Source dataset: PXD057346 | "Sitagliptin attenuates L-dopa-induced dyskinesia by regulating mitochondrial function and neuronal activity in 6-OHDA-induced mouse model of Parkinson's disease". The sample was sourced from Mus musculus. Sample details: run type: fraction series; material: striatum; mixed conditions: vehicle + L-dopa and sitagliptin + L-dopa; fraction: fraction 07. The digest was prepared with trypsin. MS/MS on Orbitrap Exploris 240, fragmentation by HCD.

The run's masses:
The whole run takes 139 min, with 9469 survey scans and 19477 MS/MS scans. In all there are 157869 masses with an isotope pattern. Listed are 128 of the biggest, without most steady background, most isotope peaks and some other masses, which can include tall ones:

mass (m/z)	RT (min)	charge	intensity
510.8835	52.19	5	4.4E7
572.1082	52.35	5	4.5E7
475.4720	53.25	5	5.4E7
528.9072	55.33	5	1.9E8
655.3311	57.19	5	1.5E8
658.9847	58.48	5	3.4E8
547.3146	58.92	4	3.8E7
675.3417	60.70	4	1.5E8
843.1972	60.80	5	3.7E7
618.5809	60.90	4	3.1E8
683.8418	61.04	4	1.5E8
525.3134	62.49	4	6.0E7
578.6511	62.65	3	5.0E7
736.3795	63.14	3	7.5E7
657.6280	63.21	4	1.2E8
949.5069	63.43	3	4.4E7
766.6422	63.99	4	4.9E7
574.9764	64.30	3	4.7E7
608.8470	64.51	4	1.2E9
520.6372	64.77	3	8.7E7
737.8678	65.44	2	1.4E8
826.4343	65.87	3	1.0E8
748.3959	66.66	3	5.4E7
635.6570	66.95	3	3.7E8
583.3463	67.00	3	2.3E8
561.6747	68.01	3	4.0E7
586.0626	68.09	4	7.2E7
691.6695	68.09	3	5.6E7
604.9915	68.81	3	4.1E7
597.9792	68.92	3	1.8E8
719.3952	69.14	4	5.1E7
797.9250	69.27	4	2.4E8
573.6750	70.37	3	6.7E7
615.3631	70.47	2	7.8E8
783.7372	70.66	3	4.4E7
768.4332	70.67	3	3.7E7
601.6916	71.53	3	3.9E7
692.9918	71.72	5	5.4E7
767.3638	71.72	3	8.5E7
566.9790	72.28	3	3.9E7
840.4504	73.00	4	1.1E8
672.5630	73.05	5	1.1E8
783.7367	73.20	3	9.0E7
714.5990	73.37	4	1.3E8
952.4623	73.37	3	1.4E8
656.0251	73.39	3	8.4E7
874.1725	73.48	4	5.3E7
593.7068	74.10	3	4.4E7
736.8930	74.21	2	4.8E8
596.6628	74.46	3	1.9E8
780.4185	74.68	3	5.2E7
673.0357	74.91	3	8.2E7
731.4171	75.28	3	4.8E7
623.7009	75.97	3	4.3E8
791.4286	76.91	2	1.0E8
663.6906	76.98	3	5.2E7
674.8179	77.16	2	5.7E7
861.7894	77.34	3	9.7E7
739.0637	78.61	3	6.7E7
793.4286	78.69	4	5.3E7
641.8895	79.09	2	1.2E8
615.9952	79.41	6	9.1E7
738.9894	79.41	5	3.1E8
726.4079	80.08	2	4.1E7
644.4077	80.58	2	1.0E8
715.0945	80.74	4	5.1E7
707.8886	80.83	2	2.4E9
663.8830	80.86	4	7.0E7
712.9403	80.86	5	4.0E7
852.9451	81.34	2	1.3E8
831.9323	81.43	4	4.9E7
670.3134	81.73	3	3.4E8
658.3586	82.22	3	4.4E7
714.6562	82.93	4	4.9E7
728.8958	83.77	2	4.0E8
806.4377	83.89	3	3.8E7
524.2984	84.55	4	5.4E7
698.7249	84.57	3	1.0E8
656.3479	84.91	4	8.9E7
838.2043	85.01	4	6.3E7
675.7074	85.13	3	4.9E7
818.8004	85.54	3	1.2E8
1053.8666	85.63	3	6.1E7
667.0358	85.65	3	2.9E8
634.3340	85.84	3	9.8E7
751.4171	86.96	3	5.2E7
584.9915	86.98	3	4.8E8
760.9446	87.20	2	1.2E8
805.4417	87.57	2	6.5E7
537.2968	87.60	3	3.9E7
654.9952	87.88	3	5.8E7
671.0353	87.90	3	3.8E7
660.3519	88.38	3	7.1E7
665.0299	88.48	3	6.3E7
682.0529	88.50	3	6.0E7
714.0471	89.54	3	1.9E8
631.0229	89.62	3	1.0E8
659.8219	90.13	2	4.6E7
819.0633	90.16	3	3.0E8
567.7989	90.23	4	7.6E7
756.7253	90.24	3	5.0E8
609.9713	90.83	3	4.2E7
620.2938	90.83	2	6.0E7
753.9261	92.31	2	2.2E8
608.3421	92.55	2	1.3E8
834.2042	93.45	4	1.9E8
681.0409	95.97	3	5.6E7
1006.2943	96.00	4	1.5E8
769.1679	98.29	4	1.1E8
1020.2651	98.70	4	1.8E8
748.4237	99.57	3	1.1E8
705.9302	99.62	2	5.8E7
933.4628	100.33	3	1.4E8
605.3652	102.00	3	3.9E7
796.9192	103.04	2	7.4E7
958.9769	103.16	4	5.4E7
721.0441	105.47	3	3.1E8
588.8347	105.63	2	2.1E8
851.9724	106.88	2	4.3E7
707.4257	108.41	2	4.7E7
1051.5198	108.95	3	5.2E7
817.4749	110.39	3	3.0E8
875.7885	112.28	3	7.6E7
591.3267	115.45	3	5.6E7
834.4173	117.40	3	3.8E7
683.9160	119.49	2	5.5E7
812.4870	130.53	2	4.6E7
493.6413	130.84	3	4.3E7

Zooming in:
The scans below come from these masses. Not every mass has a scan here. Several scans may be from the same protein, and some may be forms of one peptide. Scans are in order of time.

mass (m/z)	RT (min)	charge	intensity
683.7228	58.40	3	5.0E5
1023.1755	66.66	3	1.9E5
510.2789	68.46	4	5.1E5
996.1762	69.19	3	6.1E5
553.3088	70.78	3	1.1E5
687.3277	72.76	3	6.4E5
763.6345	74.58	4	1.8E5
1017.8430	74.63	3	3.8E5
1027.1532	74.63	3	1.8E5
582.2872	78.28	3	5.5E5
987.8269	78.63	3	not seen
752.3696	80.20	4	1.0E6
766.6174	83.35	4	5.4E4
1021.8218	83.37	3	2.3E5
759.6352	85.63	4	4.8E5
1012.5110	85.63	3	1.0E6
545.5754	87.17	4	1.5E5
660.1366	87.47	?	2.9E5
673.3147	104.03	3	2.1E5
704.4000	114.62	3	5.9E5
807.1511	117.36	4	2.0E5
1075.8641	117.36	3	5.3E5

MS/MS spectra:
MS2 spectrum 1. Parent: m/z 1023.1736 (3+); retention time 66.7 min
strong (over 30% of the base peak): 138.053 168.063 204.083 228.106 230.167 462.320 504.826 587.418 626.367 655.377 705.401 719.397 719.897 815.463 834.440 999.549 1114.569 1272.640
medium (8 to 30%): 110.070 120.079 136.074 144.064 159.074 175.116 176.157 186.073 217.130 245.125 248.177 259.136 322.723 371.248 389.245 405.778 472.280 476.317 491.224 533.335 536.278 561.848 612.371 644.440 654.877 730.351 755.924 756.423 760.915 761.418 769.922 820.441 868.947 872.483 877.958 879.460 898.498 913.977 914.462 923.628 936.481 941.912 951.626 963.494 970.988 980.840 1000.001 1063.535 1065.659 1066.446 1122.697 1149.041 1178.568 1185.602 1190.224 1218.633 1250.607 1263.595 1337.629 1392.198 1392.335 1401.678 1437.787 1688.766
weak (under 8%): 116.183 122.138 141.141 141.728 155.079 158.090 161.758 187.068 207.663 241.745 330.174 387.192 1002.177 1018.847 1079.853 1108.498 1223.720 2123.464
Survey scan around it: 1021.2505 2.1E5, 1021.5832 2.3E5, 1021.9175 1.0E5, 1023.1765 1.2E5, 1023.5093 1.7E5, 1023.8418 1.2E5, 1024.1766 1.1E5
Proposed peptide: (tmt)-K(tmt)GPPLGGGEGETESADTM(ox)PFVM(ox)LTR (confidence 99%)
Protein: Regulator of nonsense transcripts 2 (Upf2, A2AT37)
Peak labels:
Imm-F: 120.08
y1-NH3: 158.09
y1: 175.12
whole tag: 230.17
y2-NH3: 259.14
b2^2: 322.72
b3^2: 371.25
y3: 389.25
y4-CH4SO: 472.28
b5^2: 476.32
internal M(ox)PFV: 491.22
b6^2: 504.83
b7^2: 533.34
y4: 536.28
b8^2: 561.85
b1: 587.42
b9^2: 626.37
b2: 644.44
b10^2: 654.88
b10^2 M+1: 655.38
b11^2: 719.40
b11^2 M+1: 719.90
b12-H2O^2: 760.92
b12-H2O^2 M+1: 761.42
b12^2: 769.92
y7-CH4SO: 815.46
b13^2: 834.44
b14-H2O^2: 868.95
b14^2: 877.96
y7: 879.46
a5: 923.63
b5: 951.63
b16^2: 970.99
b7: 1065.66
b8: 1122.70
y10-CH4SO: 1178.57
b11: 1437.79

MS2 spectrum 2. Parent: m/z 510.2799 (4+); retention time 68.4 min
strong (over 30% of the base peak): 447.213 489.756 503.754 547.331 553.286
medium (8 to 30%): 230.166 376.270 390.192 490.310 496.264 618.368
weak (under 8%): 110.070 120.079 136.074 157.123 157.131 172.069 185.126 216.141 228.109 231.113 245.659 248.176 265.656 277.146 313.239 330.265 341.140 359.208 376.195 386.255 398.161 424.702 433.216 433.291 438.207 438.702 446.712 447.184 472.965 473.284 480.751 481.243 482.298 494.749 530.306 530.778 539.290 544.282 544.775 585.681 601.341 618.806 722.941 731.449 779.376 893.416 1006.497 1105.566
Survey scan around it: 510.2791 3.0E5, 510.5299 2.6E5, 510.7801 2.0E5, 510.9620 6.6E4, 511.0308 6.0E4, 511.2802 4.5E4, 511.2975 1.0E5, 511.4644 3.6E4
Proposed peptide: (tmt)-EHGPENIVMAIAGNK(tmt) (confidence 99%)
Protein: Ras-related protein Rab-31 (Rab31, Q921E2)
Peak labels:
Imm-H: 110.07
internal AI-CO: 157.13
internal GN: 172.07
internal AI: 185.13
whole tag: 230.17
internal VM: 231.11
y2^2: 245.66
y3-NH3^2: 265.66
b3^2: 277.15
internal PEN: 341.14
b1: 359.21
y1: 376.27
b5^2: 390.19
internal GPEN: 398.16
b6-H2O^2: 438.21
b6-NH3^2: 438.70
b6^2: 447.21
y2-NH3: 473.28
y2: 490.31
b7-H2O^2: 494.75
b2: 496.26
b7^2: 503.75
y3-NH3: 530.31
b8-H2O^2: 544.28
b8-NH3^2: 544.78
y3: 547.33
b3: 553.29
y4-NH3: 601.34
y4: 618.37
b9^2: 618.81
y5: 731.45
b5: 779.38
b6: 893.42
b7: 1006.50
b8: 1105.57

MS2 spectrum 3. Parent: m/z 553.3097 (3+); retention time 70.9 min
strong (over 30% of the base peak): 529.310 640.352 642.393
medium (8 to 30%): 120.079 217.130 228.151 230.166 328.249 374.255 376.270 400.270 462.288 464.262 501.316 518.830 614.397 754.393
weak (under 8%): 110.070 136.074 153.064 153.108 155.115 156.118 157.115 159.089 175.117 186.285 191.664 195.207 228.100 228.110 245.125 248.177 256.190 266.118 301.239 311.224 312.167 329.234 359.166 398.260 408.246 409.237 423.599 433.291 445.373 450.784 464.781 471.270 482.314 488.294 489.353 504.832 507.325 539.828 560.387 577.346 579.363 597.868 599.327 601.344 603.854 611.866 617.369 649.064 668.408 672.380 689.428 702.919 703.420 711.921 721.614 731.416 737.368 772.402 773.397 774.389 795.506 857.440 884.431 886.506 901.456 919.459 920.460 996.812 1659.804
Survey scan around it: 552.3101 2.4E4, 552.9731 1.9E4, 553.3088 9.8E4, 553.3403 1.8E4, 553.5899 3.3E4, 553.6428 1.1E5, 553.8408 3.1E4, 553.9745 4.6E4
Proposed peptide: unidentified

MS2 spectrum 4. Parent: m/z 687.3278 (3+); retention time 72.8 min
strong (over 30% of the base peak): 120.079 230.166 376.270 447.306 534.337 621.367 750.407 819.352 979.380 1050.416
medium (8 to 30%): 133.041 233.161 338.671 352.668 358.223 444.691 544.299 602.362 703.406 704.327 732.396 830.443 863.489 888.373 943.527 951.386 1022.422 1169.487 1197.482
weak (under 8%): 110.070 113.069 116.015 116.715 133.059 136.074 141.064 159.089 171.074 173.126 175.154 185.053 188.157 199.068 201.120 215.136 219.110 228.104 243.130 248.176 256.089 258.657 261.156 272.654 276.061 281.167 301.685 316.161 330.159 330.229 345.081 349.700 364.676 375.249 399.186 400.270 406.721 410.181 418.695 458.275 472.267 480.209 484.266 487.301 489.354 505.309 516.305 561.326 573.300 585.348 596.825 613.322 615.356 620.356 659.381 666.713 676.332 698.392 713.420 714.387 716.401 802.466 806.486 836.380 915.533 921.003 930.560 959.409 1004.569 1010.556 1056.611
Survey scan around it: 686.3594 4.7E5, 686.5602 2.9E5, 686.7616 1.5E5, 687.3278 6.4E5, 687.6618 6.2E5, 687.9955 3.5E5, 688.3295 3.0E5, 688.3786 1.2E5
Proposed peptide: no peptide assigned

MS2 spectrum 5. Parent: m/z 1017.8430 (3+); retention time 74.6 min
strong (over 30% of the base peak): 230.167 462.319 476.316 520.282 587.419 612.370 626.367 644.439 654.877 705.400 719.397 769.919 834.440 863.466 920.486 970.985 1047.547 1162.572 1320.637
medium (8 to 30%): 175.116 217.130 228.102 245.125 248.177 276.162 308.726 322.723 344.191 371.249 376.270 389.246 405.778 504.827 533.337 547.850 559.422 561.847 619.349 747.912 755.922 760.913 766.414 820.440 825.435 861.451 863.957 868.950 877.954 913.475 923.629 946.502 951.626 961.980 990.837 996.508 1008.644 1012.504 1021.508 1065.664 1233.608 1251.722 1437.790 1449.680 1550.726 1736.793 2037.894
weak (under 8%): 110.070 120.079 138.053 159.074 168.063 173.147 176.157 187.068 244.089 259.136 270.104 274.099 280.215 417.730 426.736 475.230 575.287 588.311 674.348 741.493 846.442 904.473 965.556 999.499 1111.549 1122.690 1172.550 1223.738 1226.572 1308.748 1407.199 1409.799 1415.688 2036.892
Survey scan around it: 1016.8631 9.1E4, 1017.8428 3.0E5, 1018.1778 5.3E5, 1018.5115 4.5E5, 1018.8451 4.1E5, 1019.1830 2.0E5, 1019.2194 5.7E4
Against scan 1, this peptide measures about 15.99 Da lighter. The peaks in common include scan 1's b11, b11^2, b12^2, b13^2, b14^2, b16^2, y1 and y3. Shifted by that mass: scan 1's y4 to 520.28, y7 to 863.47.
Proposed peptide: (tmt)-K(tmt)GPPLGGGEGETESADTM(ox)PFVMLTR (confidence 99%)
Protein: Regulator of nonsense transcripts 2 (Upf2, A2AT37)
Peak labels:
Imm-F: 120.08
internal SA: 159.07
y1: 175.12
internal GE: 187.07
internal PF-CO: 217.13
whole tag: 230.17
internal GGE: 244.09
internal PF: 245.13
y2-NH3: 259.14
internal SAD: 274.10
y2: 276.16
b2^2: 322.72
internal PFV: 344.19
b3^2: 371.25
y3: 389.25
internal PFVM: 475.23
b5^2: 476.32
b6^2: 504.83
y4: 520.28
b7^2: 533.34
a1: 559.42
b8^2: 561.85
b1: 587.42
internal PFVML: 588.31
y5: 619.35
b9^2: 626.37
b2: 644.44
b10^2: 654.88
b11^2: 719.40
b3: 741.49
b12-H2O^2: 760.91
y6: 766.41
b12^2: 769.92
b13-H2O^2: 825.44
b13^2: 834.44
y7-NH3: 846.44
y7: 863.47
b14-H2O^2: 868.95
b14^2: 877.95
b15-H2O^2: 904.47
b15^2: 913.48
a5: 923.63
y8-CH4SO: 946.50
b5: 951.63
b16-H2O^2: 961.98
b16^2: 970.99
p-CH4SO^3: 996.51
b6: 1008.64
b17-H2O^2: 1012.50
b17^2: 1021.51
y9-CH4SO: 1047.55
b7: 1065.66
y9: 1111.55
b8: 1122.69
y10-CH4SO: 1162.57
a9: 1223.74
y10: 1226.57
y11-CH4SO: 1233.61
b9: 1251.72
b10: 1308.75
y12-CH4SO: 1320.64
a11: 1409.80
b11: 1437.79
y13-CH4SO: 1449.68
y14-CH4SO: 1550.73
y16-CH4SO: 1736.79
y20-CH4SO: 2036.89
y20-CH4SO M+1: 2037.89

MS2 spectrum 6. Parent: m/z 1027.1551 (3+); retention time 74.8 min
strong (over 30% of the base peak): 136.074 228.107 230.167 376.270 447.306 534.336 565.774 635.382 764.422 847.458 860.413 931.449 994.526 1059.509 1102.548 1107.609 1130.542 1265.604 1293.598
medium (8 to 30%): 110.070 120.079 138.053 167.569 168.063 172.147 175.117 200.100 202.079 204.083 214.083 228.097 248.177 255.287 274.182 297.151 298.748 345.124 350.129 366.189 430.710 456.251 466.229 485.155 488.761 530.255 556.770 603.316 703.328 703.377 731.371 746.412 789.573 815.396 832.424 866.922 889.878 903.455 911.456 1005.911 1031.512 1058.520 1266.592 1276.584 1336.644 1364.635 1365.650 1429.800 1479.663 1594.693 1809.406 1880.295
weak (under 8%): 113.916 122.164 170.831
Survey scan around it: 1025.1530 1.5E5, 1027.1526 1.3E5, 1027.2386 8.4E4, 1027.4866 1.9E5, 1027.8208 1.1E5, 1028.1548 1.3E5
Proposed peptide: RAVEFQEAQAYADDNSLLFM(ox)ETSAK(tmt) (confidence 99%)
Protein: Ras-related protein Rab-5C (Rab5c, P35278)
Peak labels:
Imm-F: 120.08
Imm-Y: 136.07
internal AQ: 200.10
internal NS: 202.08
whole tag: 230.17
internal YAD: 350.13
b6^2: 366.19
y1: 376.27
b7^2: 430.71
y2: 447.31
b4: 456.25
b8^2: 466.23
b9^2: 530.26
y3: 534.34
b10-H2O^2: 556.77
b10^2: 565.77
b5: 603.32
y4: 635.38
a6: 703.38
b6: 731.37
y5-H2O: 746.41
y5: 764.42
y6-CH4SO: 847.46
b7: 860.41
b16-NH3^2: 889.88
a8: 903.46
y6: 911.46
b8: 931.45
y7-CH4SO: 994.53
a9: 1031.51
y7: 1058.52
b9: 1059.51
a10: 1102.55
y8-CH4SO: 1107.61
b10: 1130.54
a11: 1265.60
b11-NH3: 1276.58
b11: 1293.60
a12: 1336.64
b12: 1364.64
b13: 1479.66
b14: 1594.69

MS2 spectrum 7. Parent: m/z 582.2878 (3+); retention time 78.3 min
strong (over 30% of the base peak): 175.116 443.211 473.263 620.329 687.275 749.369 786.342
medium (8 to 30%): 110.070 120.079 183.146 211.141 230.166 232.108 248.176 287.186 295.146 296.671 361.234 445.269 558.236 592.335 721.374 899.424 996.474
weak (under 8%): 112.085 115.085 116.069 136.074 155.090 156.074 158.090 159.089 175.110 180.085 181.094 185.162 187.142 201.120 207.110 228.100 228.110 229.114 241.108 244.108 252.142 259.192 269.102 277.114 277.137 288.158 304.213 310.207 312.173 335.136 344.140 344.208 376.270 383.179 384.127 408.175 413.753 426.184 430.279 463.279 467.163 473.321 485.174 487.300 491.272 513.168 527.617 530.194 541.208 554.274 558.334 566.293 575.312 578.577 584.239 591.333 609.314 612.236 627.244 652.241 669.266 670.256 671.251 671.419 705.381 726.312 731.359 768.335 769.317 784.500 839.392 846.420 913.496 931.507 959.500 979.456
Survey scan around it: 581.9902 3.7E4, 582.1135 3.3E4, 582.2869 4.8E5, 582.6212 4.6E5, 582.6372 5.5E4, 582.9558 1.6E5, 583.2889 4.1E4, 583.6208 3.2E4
Proposed peptide: (tmt)-GWFEPIVEDMHR (confidence 99%)
Protein: Apolipoprotein E (Apoe, P08226)
Peak labels:
Imm-H: 110.07
Imm-R-NH3: 112.09
Imm-F: 120.08
y1-NH3: 158.09
Imm-W: 159.09
y1: 175.12
internal PI-CO: 183.15
internal VE-CO: 201.12
internal PI: 211.14
internal VE: 229.11
whole tag: 230.17
internal MH-CO: 241.11
a1: 259.19
internal MH: 269.10
internal FE: 277.11
b1: 287.19
y2-NH3: 295.15
internal PIV: 310.21
y2: 312.17
y5-H2O^2: 335.14
y5^2: 344.14
internal DMH: 384.13
y3-NH3: 426.18
y3: 443.21
a2: 445.27
b2: 473.26
internal EDMH: 513.17
y4-NH3: 541.21
internal PIVED: 554.27
y4: 558.24
a3: 592.34
b3: 620.33
y5-H2O: 669.27
y5-NH3: 670.26
y5: 687.28
a4: 721.37
b4-H2O: 731.36
b4: 749.37
y6-H2O: 768.34
y6-NH3: 769.32
y6: 786.34
b5: 846.42
y7: 899.42
a6: 931.51
b6: 959.50
y8-NH3: 979.46
y8: 996.47

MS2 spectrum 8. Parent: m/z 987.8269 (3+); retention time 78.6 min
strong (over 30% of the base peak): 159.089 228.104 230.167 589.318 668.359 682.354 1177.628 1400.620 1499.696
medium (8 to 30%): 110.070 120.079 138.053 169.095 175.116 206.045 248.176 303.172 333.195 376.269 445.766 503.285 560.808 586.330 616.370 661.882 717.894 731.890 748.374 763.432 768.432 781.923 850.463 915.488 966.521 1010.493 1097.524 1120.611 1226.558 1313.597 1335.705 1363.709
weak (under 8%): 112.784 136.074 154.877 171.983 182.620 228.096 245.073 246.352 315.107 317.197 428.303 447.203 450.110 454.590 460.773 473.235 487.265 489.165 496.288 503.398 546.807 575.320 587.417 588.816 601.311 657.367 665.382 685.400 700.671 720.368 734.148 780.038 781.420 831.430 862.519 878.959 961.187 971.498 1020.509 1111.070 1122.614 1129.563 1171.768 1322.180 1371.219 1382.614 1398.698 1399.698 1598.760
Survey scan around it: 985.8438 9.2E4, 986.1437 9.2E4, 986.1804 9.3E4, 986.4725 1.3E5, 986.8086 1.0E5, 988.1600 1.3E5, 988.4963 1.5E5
Proposed peptide: (tmt)-K(tmt)SSETEGWVVSSESC(cam)SFLSIGAR (confidence 99%)
Protein: Amidophosphoribosyltransferase (Ppat, Q8CIH9)
Peak labels:
Imm-F: 120.08
Imm-W: 159.09
y1: 175.12
whole tag: 230.17
y3: 303.17
b4^2: 445.77
b5^2: 496.29
y5: 503.29
b6^2: 560.81
b1: 587.42
b7^2: 589.32
y6: 616.37
b8^2: 682.35
b9^2: 731.89
y7: 763.43
b10^2: 781.42
b10^2 M+1: 781.92
y8: 850.46
y9: 1010.49
y10: 1097.52
b6: 1120.61
b7: 1177.63
y11: 1226.56
y12: 1313.60
a8: 1335.71
b8: 1363.71
y13-H2O: 1382.61
y13: 1400.62
y14: 1499.70
y15: 1598.76

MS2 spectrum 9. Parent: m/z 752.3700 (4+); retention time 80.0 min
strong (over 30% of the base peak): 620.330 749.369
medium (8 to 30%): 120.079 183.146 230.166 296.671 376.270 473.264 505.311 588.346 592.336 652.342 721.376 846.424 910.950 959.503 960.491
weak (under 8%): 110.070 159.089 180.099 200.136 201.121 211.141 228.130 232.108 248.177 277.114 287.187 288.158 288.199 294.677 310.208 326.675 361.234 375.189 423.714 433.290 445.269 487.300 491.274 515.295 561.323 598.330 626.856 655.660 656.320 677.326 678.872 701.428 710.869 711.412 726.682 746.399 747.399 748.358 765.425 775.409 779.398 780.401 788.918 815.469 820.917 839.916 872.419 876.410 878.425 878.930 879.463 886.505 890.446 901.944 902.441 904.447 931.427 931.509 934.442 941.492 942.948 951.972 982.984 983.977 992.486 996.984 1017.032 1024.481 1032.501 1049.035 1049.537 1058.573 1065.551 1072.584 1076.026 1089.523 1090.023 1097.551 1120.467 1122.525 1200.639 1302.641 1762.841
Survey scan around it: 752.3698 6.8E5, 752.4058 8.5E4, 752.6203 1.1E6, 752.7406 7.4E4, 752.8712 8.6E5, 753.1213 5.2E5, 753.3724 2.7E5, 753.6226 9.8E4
Against scan 7, the neutral mass is about 1261.61 Da heavier. The peaks in common include scan 7's b1, b2, b3, b4, b5 and b6.
Proposed peptide: (tmt)-GWFEPIVEDM(ox)HRQWANLM(ox)EK(tmt) (confidence 99%)
Protein: Apolipoprotein E (Apoe, P08226)
Peak labels:
Imm-H: 110.07
Imm-F: 120.08
Imm-W: 159.09
internal PI-CO: 183.15
internal NL-CO: 200.14
internal PI: 211.14
internal NL: 228.13
whole tag: 230.17
internal FE: 277.11
b1: 287.19
y3-CH4SO^2: 294.68
internal PIV: 310.21
y3^2: 326.68
y1: 376.27
a2: 445.27
b2: 473.26
y2-H2O: 487.30
y2: 505.31
y3-CH4SO: 588.35
a3: 592.34
b3: 620.33
y3: 652.34
y9-CH4SO^2: 678.87
y4-CH4SO: 701.43
y9^2: 710.87
a4: 721.38
y10-CH4SO^2: 747.40
b4: 749.37
y4: 765.43
y10^2: 779.40
y5-CH4SO: 815.47
b5: 846.42
y5: 879.46
y6-CH4SO: 886.51
a6: 931.51
b6-H2O: 941.49
b6: 959.50
y14-CH4SO^2: 992.49
y14^2: 1024.48
b7: 1058.57
y7-CH4SO: 1072.58
y8-CH4SO: 1200.64
b9: 1302.64

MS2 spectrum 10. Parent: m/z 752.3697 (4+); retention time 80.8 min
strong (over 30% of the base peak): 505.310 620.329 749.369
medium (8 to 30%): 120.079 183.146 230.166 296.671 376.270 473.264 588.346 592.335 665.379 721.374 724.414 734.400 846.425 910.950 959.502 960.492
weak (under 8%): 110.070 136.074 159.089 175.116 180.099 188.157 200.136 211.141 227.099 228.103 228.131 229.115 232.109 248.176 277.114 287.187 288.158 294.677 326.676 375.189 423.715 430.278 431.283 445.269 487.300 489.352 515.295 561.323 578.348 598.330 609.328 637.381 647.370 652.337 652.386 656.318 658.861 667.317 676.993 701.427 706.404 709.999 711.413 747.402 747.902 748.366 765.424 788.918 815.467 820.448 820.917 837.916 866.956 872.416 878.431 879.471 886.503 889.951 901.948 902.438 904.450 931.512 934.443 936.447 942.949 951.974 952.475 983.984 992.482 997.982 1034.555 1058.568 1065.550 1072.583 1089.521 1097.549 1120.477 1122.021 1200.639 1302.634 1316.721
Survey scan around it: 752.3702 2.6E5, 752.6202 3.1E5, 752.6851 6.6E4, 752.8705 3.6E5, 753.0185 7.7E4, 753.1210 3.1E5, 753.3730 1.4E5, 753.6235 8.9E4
Same precursor as scan 9. The peaks in common include scan 9's b7, b9, y1, y2, y3, y3^2, y4 and y5.
Proposed peptide: (tmt)-GWFEPIVEDM(ox)HRQWANLM(ox)EK(tmt) (confidence 99%)
Protein: Apolipoprotein E (Apoe, P08226)
Peak labels:
Imm-H: 110.07
Imm-F: 120.08
Imm-W: 159.09
internal PI-CO: 183.15
internal NL-CO: 200.14
internal PI: 211.14
internal EP: 227.10
internal NL: 228.13
internal VE: 229.12
whole tag: 230.17
internal FE: 277.11
b1: 287.19
y3-CH4SO^2: 294.68
y3^2: 326.68
y1: 376.27
a2: 445.27
b2: 473.26
y2-H2O: 487.30
y2: 505.31
y3-CH4SO: 588.35
a3: 592.34
b3: 620.33
y3: 652.34
y4-CH4SO: 701.43
b15^3: 710.00
a4: 721.37
b4: 749.37
y4: 765.42
y5-CH4SO: 815.47
b5: 846.43
y5: 879.47
y6-CH4SO: 886.50
a6: 931.51
b6: 959.50
b7: 1058.57
y7-CH4SO: 1072.58
y8-CH4SO: 1200.64
b9: 1302.63

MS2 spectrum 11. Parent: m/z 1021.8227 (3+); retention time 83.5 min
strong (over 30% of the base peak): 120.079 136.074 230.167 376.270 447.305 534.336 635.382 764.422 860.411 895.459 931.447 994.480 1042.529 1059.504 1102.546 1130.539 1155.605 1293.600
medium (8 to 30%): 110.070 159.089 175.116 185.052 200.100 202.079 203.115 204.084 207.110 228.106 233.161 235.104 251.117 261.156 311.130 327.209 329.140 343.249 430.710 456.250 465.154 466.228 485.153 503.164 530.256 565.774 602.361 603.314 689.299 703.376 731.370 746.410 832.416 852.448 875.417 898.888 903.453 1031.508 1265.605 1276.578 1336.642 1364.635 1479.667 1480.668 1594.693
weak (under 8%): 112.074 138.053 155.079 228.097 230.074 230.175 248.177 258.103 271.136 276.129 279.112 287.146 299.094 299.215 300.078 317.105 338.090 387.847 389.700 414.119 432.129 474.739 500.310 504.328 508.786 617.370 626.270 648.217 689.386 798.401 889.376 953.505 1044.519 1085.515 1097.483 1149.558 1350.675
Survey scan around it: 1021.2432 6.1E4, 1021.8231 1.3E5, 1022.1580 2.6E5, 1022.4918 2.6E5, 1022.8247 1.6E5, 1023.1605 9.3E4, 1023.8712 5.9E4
Compared with scan 6, the neutral mass is about 16.00 Da lighter. The peaks in common include that scan's b12, b13, b14, y1, y2, y3, y4 and y5. Moved by the same mass: scan 6's y6 to 895.46, y7 to 1042.53.
Proposed peptide: RAVEFQEAQAYADDNSLLFMETSAK(tmt) (confidence 99%)
Protein: Ras-related protein Rab-5C (Rab5c, P35278)
Peak labels:
Imm-F: 120.08
Imm-Y: 136.07
internal AQ: 200.10
internal NS: 202.08
internal AY-CO: 207.11
internal DN: 230.07
whole tag: 230.17
internal LF-CO: 233.16
internal AY: 235.10
internal FM-CO: 251.12
internal QE: 258.10
internal LF: 261.16
internal AQA: 271.14
internal FQ: 276.13
internal FM: 279.11
internal DNS-H2O: 299.09
a3: 299.22
internal QEA-H2O: 311.13
internal DNS: 317.11
b3: 327.21
internal QEA: 329.14
y1: 376.27
b7^2: 430.71
internal DDNS: 432.13
y2: 447.31
b4: 456.25
internal YADD: 465.15
b8^2: 466.23
b9^2: 530.26
y3: 534.34
b10^2: 565.77
b5: 603.31
y4-H2O: 617.37
y4: 635.38
a6: 703.38
b6: 731.37
y5-H2O: 746.41
y5: 764.42
a7: 832.42
b7: 860.41
b16-H2O^2: 889.38
y6: 895.46
a8: 903.45
b8: 931.45
a9: 1031.51
y7: 1042.53
b9: 1059.50
a10: 1102.55
b10: 1130.54
y8: 1155.61
a11: 1265.61
b11-NH3: 1276.58
b11: 1293.60
a12: 1336.64
b12: 1364.64
b13: 1479.67
b13 M+1: 1480.67
b14: 1594.69

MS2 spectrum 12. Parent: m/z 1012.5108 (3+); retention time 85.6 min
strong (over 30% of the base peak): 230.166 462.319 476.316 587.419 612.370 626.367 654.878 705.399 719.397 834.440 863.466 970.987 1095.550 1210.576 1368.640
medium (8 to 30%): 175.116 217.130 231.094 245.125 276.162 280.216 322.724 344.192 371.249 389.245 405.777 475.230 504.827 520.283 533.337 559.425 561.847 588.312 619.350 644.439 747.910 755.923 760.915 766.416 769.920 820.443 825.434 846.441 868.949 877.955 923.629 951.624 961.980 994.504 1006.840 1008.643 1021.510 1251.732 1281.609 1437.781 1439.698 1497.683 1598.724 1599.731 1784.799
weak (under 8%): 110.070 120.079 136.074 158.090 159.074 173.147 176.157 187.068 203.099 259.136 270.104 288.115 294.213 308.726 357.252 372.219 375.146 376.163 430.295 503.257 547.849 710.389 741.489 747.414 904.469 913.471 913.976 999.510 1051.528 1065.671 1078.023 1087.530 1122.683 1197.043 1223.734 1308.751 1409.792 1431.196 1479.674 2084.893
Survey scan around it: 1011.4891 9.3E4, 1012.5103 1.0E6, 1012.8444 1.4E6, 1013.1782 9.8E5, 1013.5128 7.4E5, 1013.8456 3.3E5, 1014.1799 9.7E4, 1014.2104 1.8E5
Compared with scan 5, the neutral mass is about 16.00 Da lighter. Recurring here: scan 5's b17^2, y1, y2, y3, y4, y5, y6 and y7. Shifted by that mass: scan 5's y9 to 1095.55, y10 to 1210.58.
Proposed peptide: (tmt)-K(tmt)GPPLGGGEGETESADTMPFVMLTR (confidence 99%)
Protein: Regulator of nonsense transcripts 2 (Upf2, A2AT37)
Peak labels:
Imm-F: 120.08
y1-NH3: 158.09
internal SA: 159.07
y1: 175.12
internal GE: 187.07
internal ET-CO: 203.10
internal PF-CO: 217.13
whole tag: 230.17
internal ET: 231.09
internal PF: 245.13
y2-NH3: 259.14
internal GET-H2O: 270.10
y2: 276.16
internal GET: 288.12
b1^2: 294.21
b2^2: 322.72
internal PFV: 344.19
b3^2: 371.25
y3-NH3: 372.22
internal SADT: 375.15
internal MPF: 376.16
y3: 389.25
internal MPFV: 475.23
b5^2: 476.32
y4-NH3: 503.26
b6^2: 504.83
y4: 520.28
b7^2: 533.34
a1: 559.43
b8^2: 561.85
b1: 587.42
internal PFVML: 588.31
y5: 619.35
b9^2: 626.37
b2: 644.44
b10^2: 654.88
b11-H2O^2: 710.39
b11^2: 719.40
b3: 741.49
b12-H2O^2: 760.92
y6: 766.42
b12^2: 769.92
b13-H2O^2: 825.43
b13^2: 834.44
y7-NH3: 846.44
y7: 863.47
b14-H2O^2: 868.95
b14^2: 877.96
b15-H2O^2: 904.47
b15^2: 913.47
b15^2 M+1: 913.98
a5: 923.63
b5: 951.62
b16-H2O^2: 961.98
b16^2: 970.99
y8: 994.50
p-NH3^3: 1006.84
b6: 1008.64
b17^2: 1021.51
b7: 1065.67
b18-H2O^2: 1078.02
y9: 1095.55
b8: 1122.68
y10: 1210.58
a9: 1223.73
b9: 1251.73
y11: 1281.61
b10: 1308.75
y12: 1368.64
a11: 1409.79
b24^2: 1431.20
b11: 1437.78
y13-H2O: 1479.67
y13: 1497.68
y14: 1598.72
y14 M+1: 1599.73
y16: 1784.80
y20: 2084.89

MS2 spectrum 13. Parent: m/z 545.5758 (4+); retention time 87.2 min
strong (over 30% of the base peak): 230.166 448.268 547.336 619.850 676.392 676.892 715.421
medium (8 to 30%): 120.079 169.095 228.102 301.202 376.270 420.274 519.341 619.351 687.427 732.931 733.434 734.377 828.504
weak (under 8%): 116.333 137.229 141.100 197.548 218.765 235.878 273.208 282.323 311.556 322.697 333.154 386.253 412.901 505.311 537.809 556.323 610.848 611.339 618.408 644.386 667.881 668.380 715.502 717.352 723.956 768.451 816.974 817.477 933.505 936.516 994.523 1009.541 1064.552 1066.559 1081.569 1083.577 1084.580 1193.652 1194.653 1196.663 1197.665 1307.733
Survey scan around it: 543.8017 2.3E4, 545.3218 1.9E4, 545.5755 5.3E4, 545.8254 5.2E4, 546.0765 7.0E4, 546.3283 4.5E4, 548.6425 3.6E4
Proposed peptide: (tmt)-AFVPAILFK(tmt)DNEK(tmt) (confidence 99%)
Protein: Regulator of nonsense transcripts 2 (Upf2, A2AT37)
Peak labels:
Imm-F: 120.08
internal PA-CO: 141.10
internal PA: 169.10
whole tag: 230.17
a1: 273.21
b1: 301.20
y1: 376.27
a2: 420.27
b2: 448.27
y2: 505.31
a3: 519.34
y5-NH3^2: 537.81
b3: 547.34
y6-H2O^2: 610.85
y6-NH3^2: 611.34
internal LFK(tmt): 618.41
y3: 619.35
y6^2: 619.85
b4: 644.39
y7-NH3^2: 667.88
y7-NH3^2 M+1: 668.38
y7^2: 676.39
y7^2 M+1: 676.89
a5: 687.43
b5: 715.42
y4-NH3: 717.35
y8^2: 732.93
internal LFK(tmt)D: 733.43
y4: 734.38
y9^2: 768.45
y10^2: 816.97
y10^2 M+1: 817.48
b6: 828.50

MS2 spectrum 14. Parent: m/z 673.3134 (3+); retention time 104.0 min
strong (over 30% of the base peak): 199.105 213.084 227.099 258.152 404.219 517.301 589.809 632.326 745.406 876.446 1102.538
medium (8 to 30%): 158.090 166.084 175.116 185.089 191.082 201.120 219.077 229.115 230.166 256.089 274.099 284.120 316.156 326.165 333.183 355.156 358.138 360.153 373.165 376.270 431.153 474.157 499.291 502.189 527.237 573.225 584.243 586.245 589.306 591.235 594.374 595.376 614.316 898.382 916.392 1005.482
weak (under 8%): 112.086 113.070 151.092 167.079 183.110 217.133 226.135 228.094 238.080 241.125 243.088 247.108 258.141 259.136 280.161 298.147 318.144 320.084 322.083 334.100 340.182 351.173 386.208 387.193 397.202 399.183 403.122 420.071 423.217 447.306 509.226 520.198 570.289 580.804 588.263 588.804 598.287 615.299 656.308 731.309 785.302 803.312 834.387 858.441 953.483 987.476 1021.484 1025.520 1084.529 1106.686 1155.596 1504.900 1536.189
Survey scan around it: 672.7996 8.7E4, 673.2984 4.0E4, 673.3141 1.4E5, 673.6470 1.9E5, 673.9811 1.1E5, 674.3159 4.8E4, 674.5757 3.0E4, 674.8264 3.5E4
Proposed peptide: unidentified

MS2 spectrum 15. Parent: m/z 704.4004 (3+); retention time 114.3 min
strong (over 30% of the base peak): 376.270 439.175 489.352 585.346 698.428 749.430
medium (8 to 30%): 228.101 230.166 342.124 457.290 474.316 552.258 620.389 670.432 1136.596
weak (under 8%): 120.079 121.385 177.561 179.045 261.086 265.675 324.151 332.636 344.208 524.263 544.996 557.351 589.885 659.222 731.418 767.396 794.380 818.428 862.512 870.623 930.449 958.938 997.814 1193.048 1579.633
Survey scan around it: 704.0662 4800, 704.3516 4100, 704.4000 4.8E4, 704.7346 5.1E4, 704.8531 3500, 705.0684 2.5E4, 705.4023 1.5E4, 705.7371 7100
Proposed peptide: (tmt)-NLQIPPEDLIEMLK(tmt) (confidence 99%)
Protein: Secretogranin-2 (Scg2, Q03517)
Peak labels:
whole tag: 230.17
internal EM: 261.09
internal PPE: 324.15
internal PED: 342.12
b1: 344.21
y1: 376.27
internal PPED: 439.18
b2: 457.29
y2: 489.35
internal PPEDL: 552.26
a3: 557.35
b3: 585.35
y3: 620.39
a4: 670.43
b4: 698.43
y4-H2O: 731.42
y4: 749.43
y5: 862.51
b8: 1136.60

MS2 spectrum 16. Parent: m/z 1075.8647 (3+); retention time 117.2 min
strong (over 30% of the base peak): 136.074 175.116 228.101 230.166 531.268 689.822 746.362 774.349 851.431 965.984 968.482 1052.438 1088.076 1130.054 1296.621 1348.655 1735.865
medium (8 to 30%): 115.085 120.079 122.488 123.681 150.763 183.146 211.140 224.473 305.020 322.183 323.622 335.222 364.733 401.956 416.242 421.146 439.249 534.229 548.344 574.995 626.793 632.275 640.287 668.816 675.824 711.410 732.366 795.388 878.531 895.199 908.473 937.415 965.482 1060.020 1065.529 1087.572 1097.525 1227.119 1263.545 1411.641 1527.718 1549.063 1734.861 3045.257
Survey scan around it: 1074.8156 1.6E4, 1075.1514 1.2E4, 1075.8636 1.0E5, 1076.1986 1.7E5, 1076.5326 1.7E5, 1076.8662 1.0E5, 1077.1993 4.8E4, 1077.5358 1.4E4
Proposed peptide: (tmt)-WDQDYDRAVLPLLDAQEPC(cam)YLLFR (confidence 99%)
Protein: Twinfilin-2 (Twf2, Q9Z0P5)
Peak labels:
Imm-F: 120.08
Imm-Y: 136.07
y1: 175.12
whole tag: 230.17
y2: 322.18
b1: 416.24
internal PC(cam)Y: 421.15
internal PLLD: 439.25
b2: 531.27
internal PC(cam)YL: 534.23
y4: 548.34
b8^2: 640.29
b9^2: 689.82
y5: 711.41
b10^2: 746.36
b4: 774.35
b12^2: 851.43
b5: 937.42
b14^2: 965.48
b14^2 M+1: 965.98
y7: 968.48
b6: 1052.44
y18^2: 1087.57
y18^2 M+1: 1088.08
y8: 1097.53
y10: 1296.62
y11: 1411.64
y14: 1734.86

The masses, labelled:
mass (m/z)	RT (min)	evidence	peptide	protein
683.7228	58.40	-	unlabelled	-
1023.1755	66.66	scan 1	(tmt)-K(tmt)GPPLGGGEGETESADTM(ox)PFVM(ox)LTR	Upf2
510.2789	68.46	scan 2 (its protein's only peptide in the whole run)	(tmt)-EHGPENIVMAIAGNK(tmt)	Rab31 (rests on one peptide)
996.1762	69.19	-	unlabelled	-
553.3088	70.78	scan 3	unlabelled	-
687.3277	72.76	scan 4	unlabelled	-
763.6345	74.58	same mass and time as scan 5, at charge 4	(tmt)-K(tmt)GPPLGGGEGETESADTM(ox)PFVMLTR	Upf2
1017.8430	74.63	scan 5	(tmt)-K(tmt)GPPLGGGEGETESADTM(ox)PFVMLTR	Upf2
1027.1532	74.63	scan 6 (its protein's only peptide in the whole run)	RAVEFQEAQAYADDNSLLFM(ox)ETSAK(tmt)	Rab5c (rests on one peptide)
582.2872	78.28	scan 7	(tmt)-GWFEPIVEDMHR	Apoe
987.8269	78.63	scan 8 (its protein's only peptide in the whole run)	(tmt)-K(tmt)SSETEGWVVSSESC(cam)SFLSIGAR	Ppat (rests on one peptide)
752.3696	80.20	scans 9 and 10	(tmt)-GWFEPIVEDM(ox)HRQWANLM(ox)EK(tmt)	Apoe
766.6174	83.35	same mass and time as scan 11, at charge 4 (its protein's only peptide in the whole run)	RAVEFQEAQAYADDNSLLFMETSAK(tmt)	Rab5c (rests on one peptide)
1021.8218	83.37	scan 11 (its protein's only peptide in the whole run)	RAVEFQEAQAYADDNSLLFMETSAK(tmt)	Rab5c (rests on one peptide)
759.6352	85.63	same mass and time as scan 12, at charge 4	(tmt)-K(tmt)GPPLGGGEGETESADTMPFVMLTR	Upf2
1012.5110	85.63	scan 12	(tmt)-K(tmt)GPPLGGGEGETESADTMPFVMLTR	Upf2
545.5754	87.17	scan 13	(tmt)-AFVPAILFK(tmt)DNEK(tmt)	Upf2
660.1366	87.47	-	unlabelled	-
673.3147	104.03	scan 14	unlabelled	-
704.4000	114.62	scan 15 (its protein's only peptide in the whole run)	(tmt)-NLQIPPEDLIEMLK(tmt)	Scg2 (rests on one peptide)
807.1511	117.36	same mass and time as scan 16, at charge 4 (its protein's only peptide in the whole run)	(tmt)-WDQDYDRAVLPLLDAQEPC(cam)YLLFR	Twf2 (rests on one peptide)
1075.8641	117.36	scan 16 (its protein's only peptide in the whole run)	(tmt)-WDQDYDRAVLPLLDAQEPC(cam)YLLFR	Twf2 (rests on one peptide)

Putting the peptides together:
- Scans 1, 5, 12 and 13: 2 peptides of Regulator of nonsense transcripts 2 (Upf2, A2AT37). These scans cover residues 475-487 and 1149-1173 of its 1269 residues.
- Scans 7, 9 and 10: 2 peptides of Apolipoprotein E (Apoe, P08226). These scans cover residues 273-292 of its 311 residues.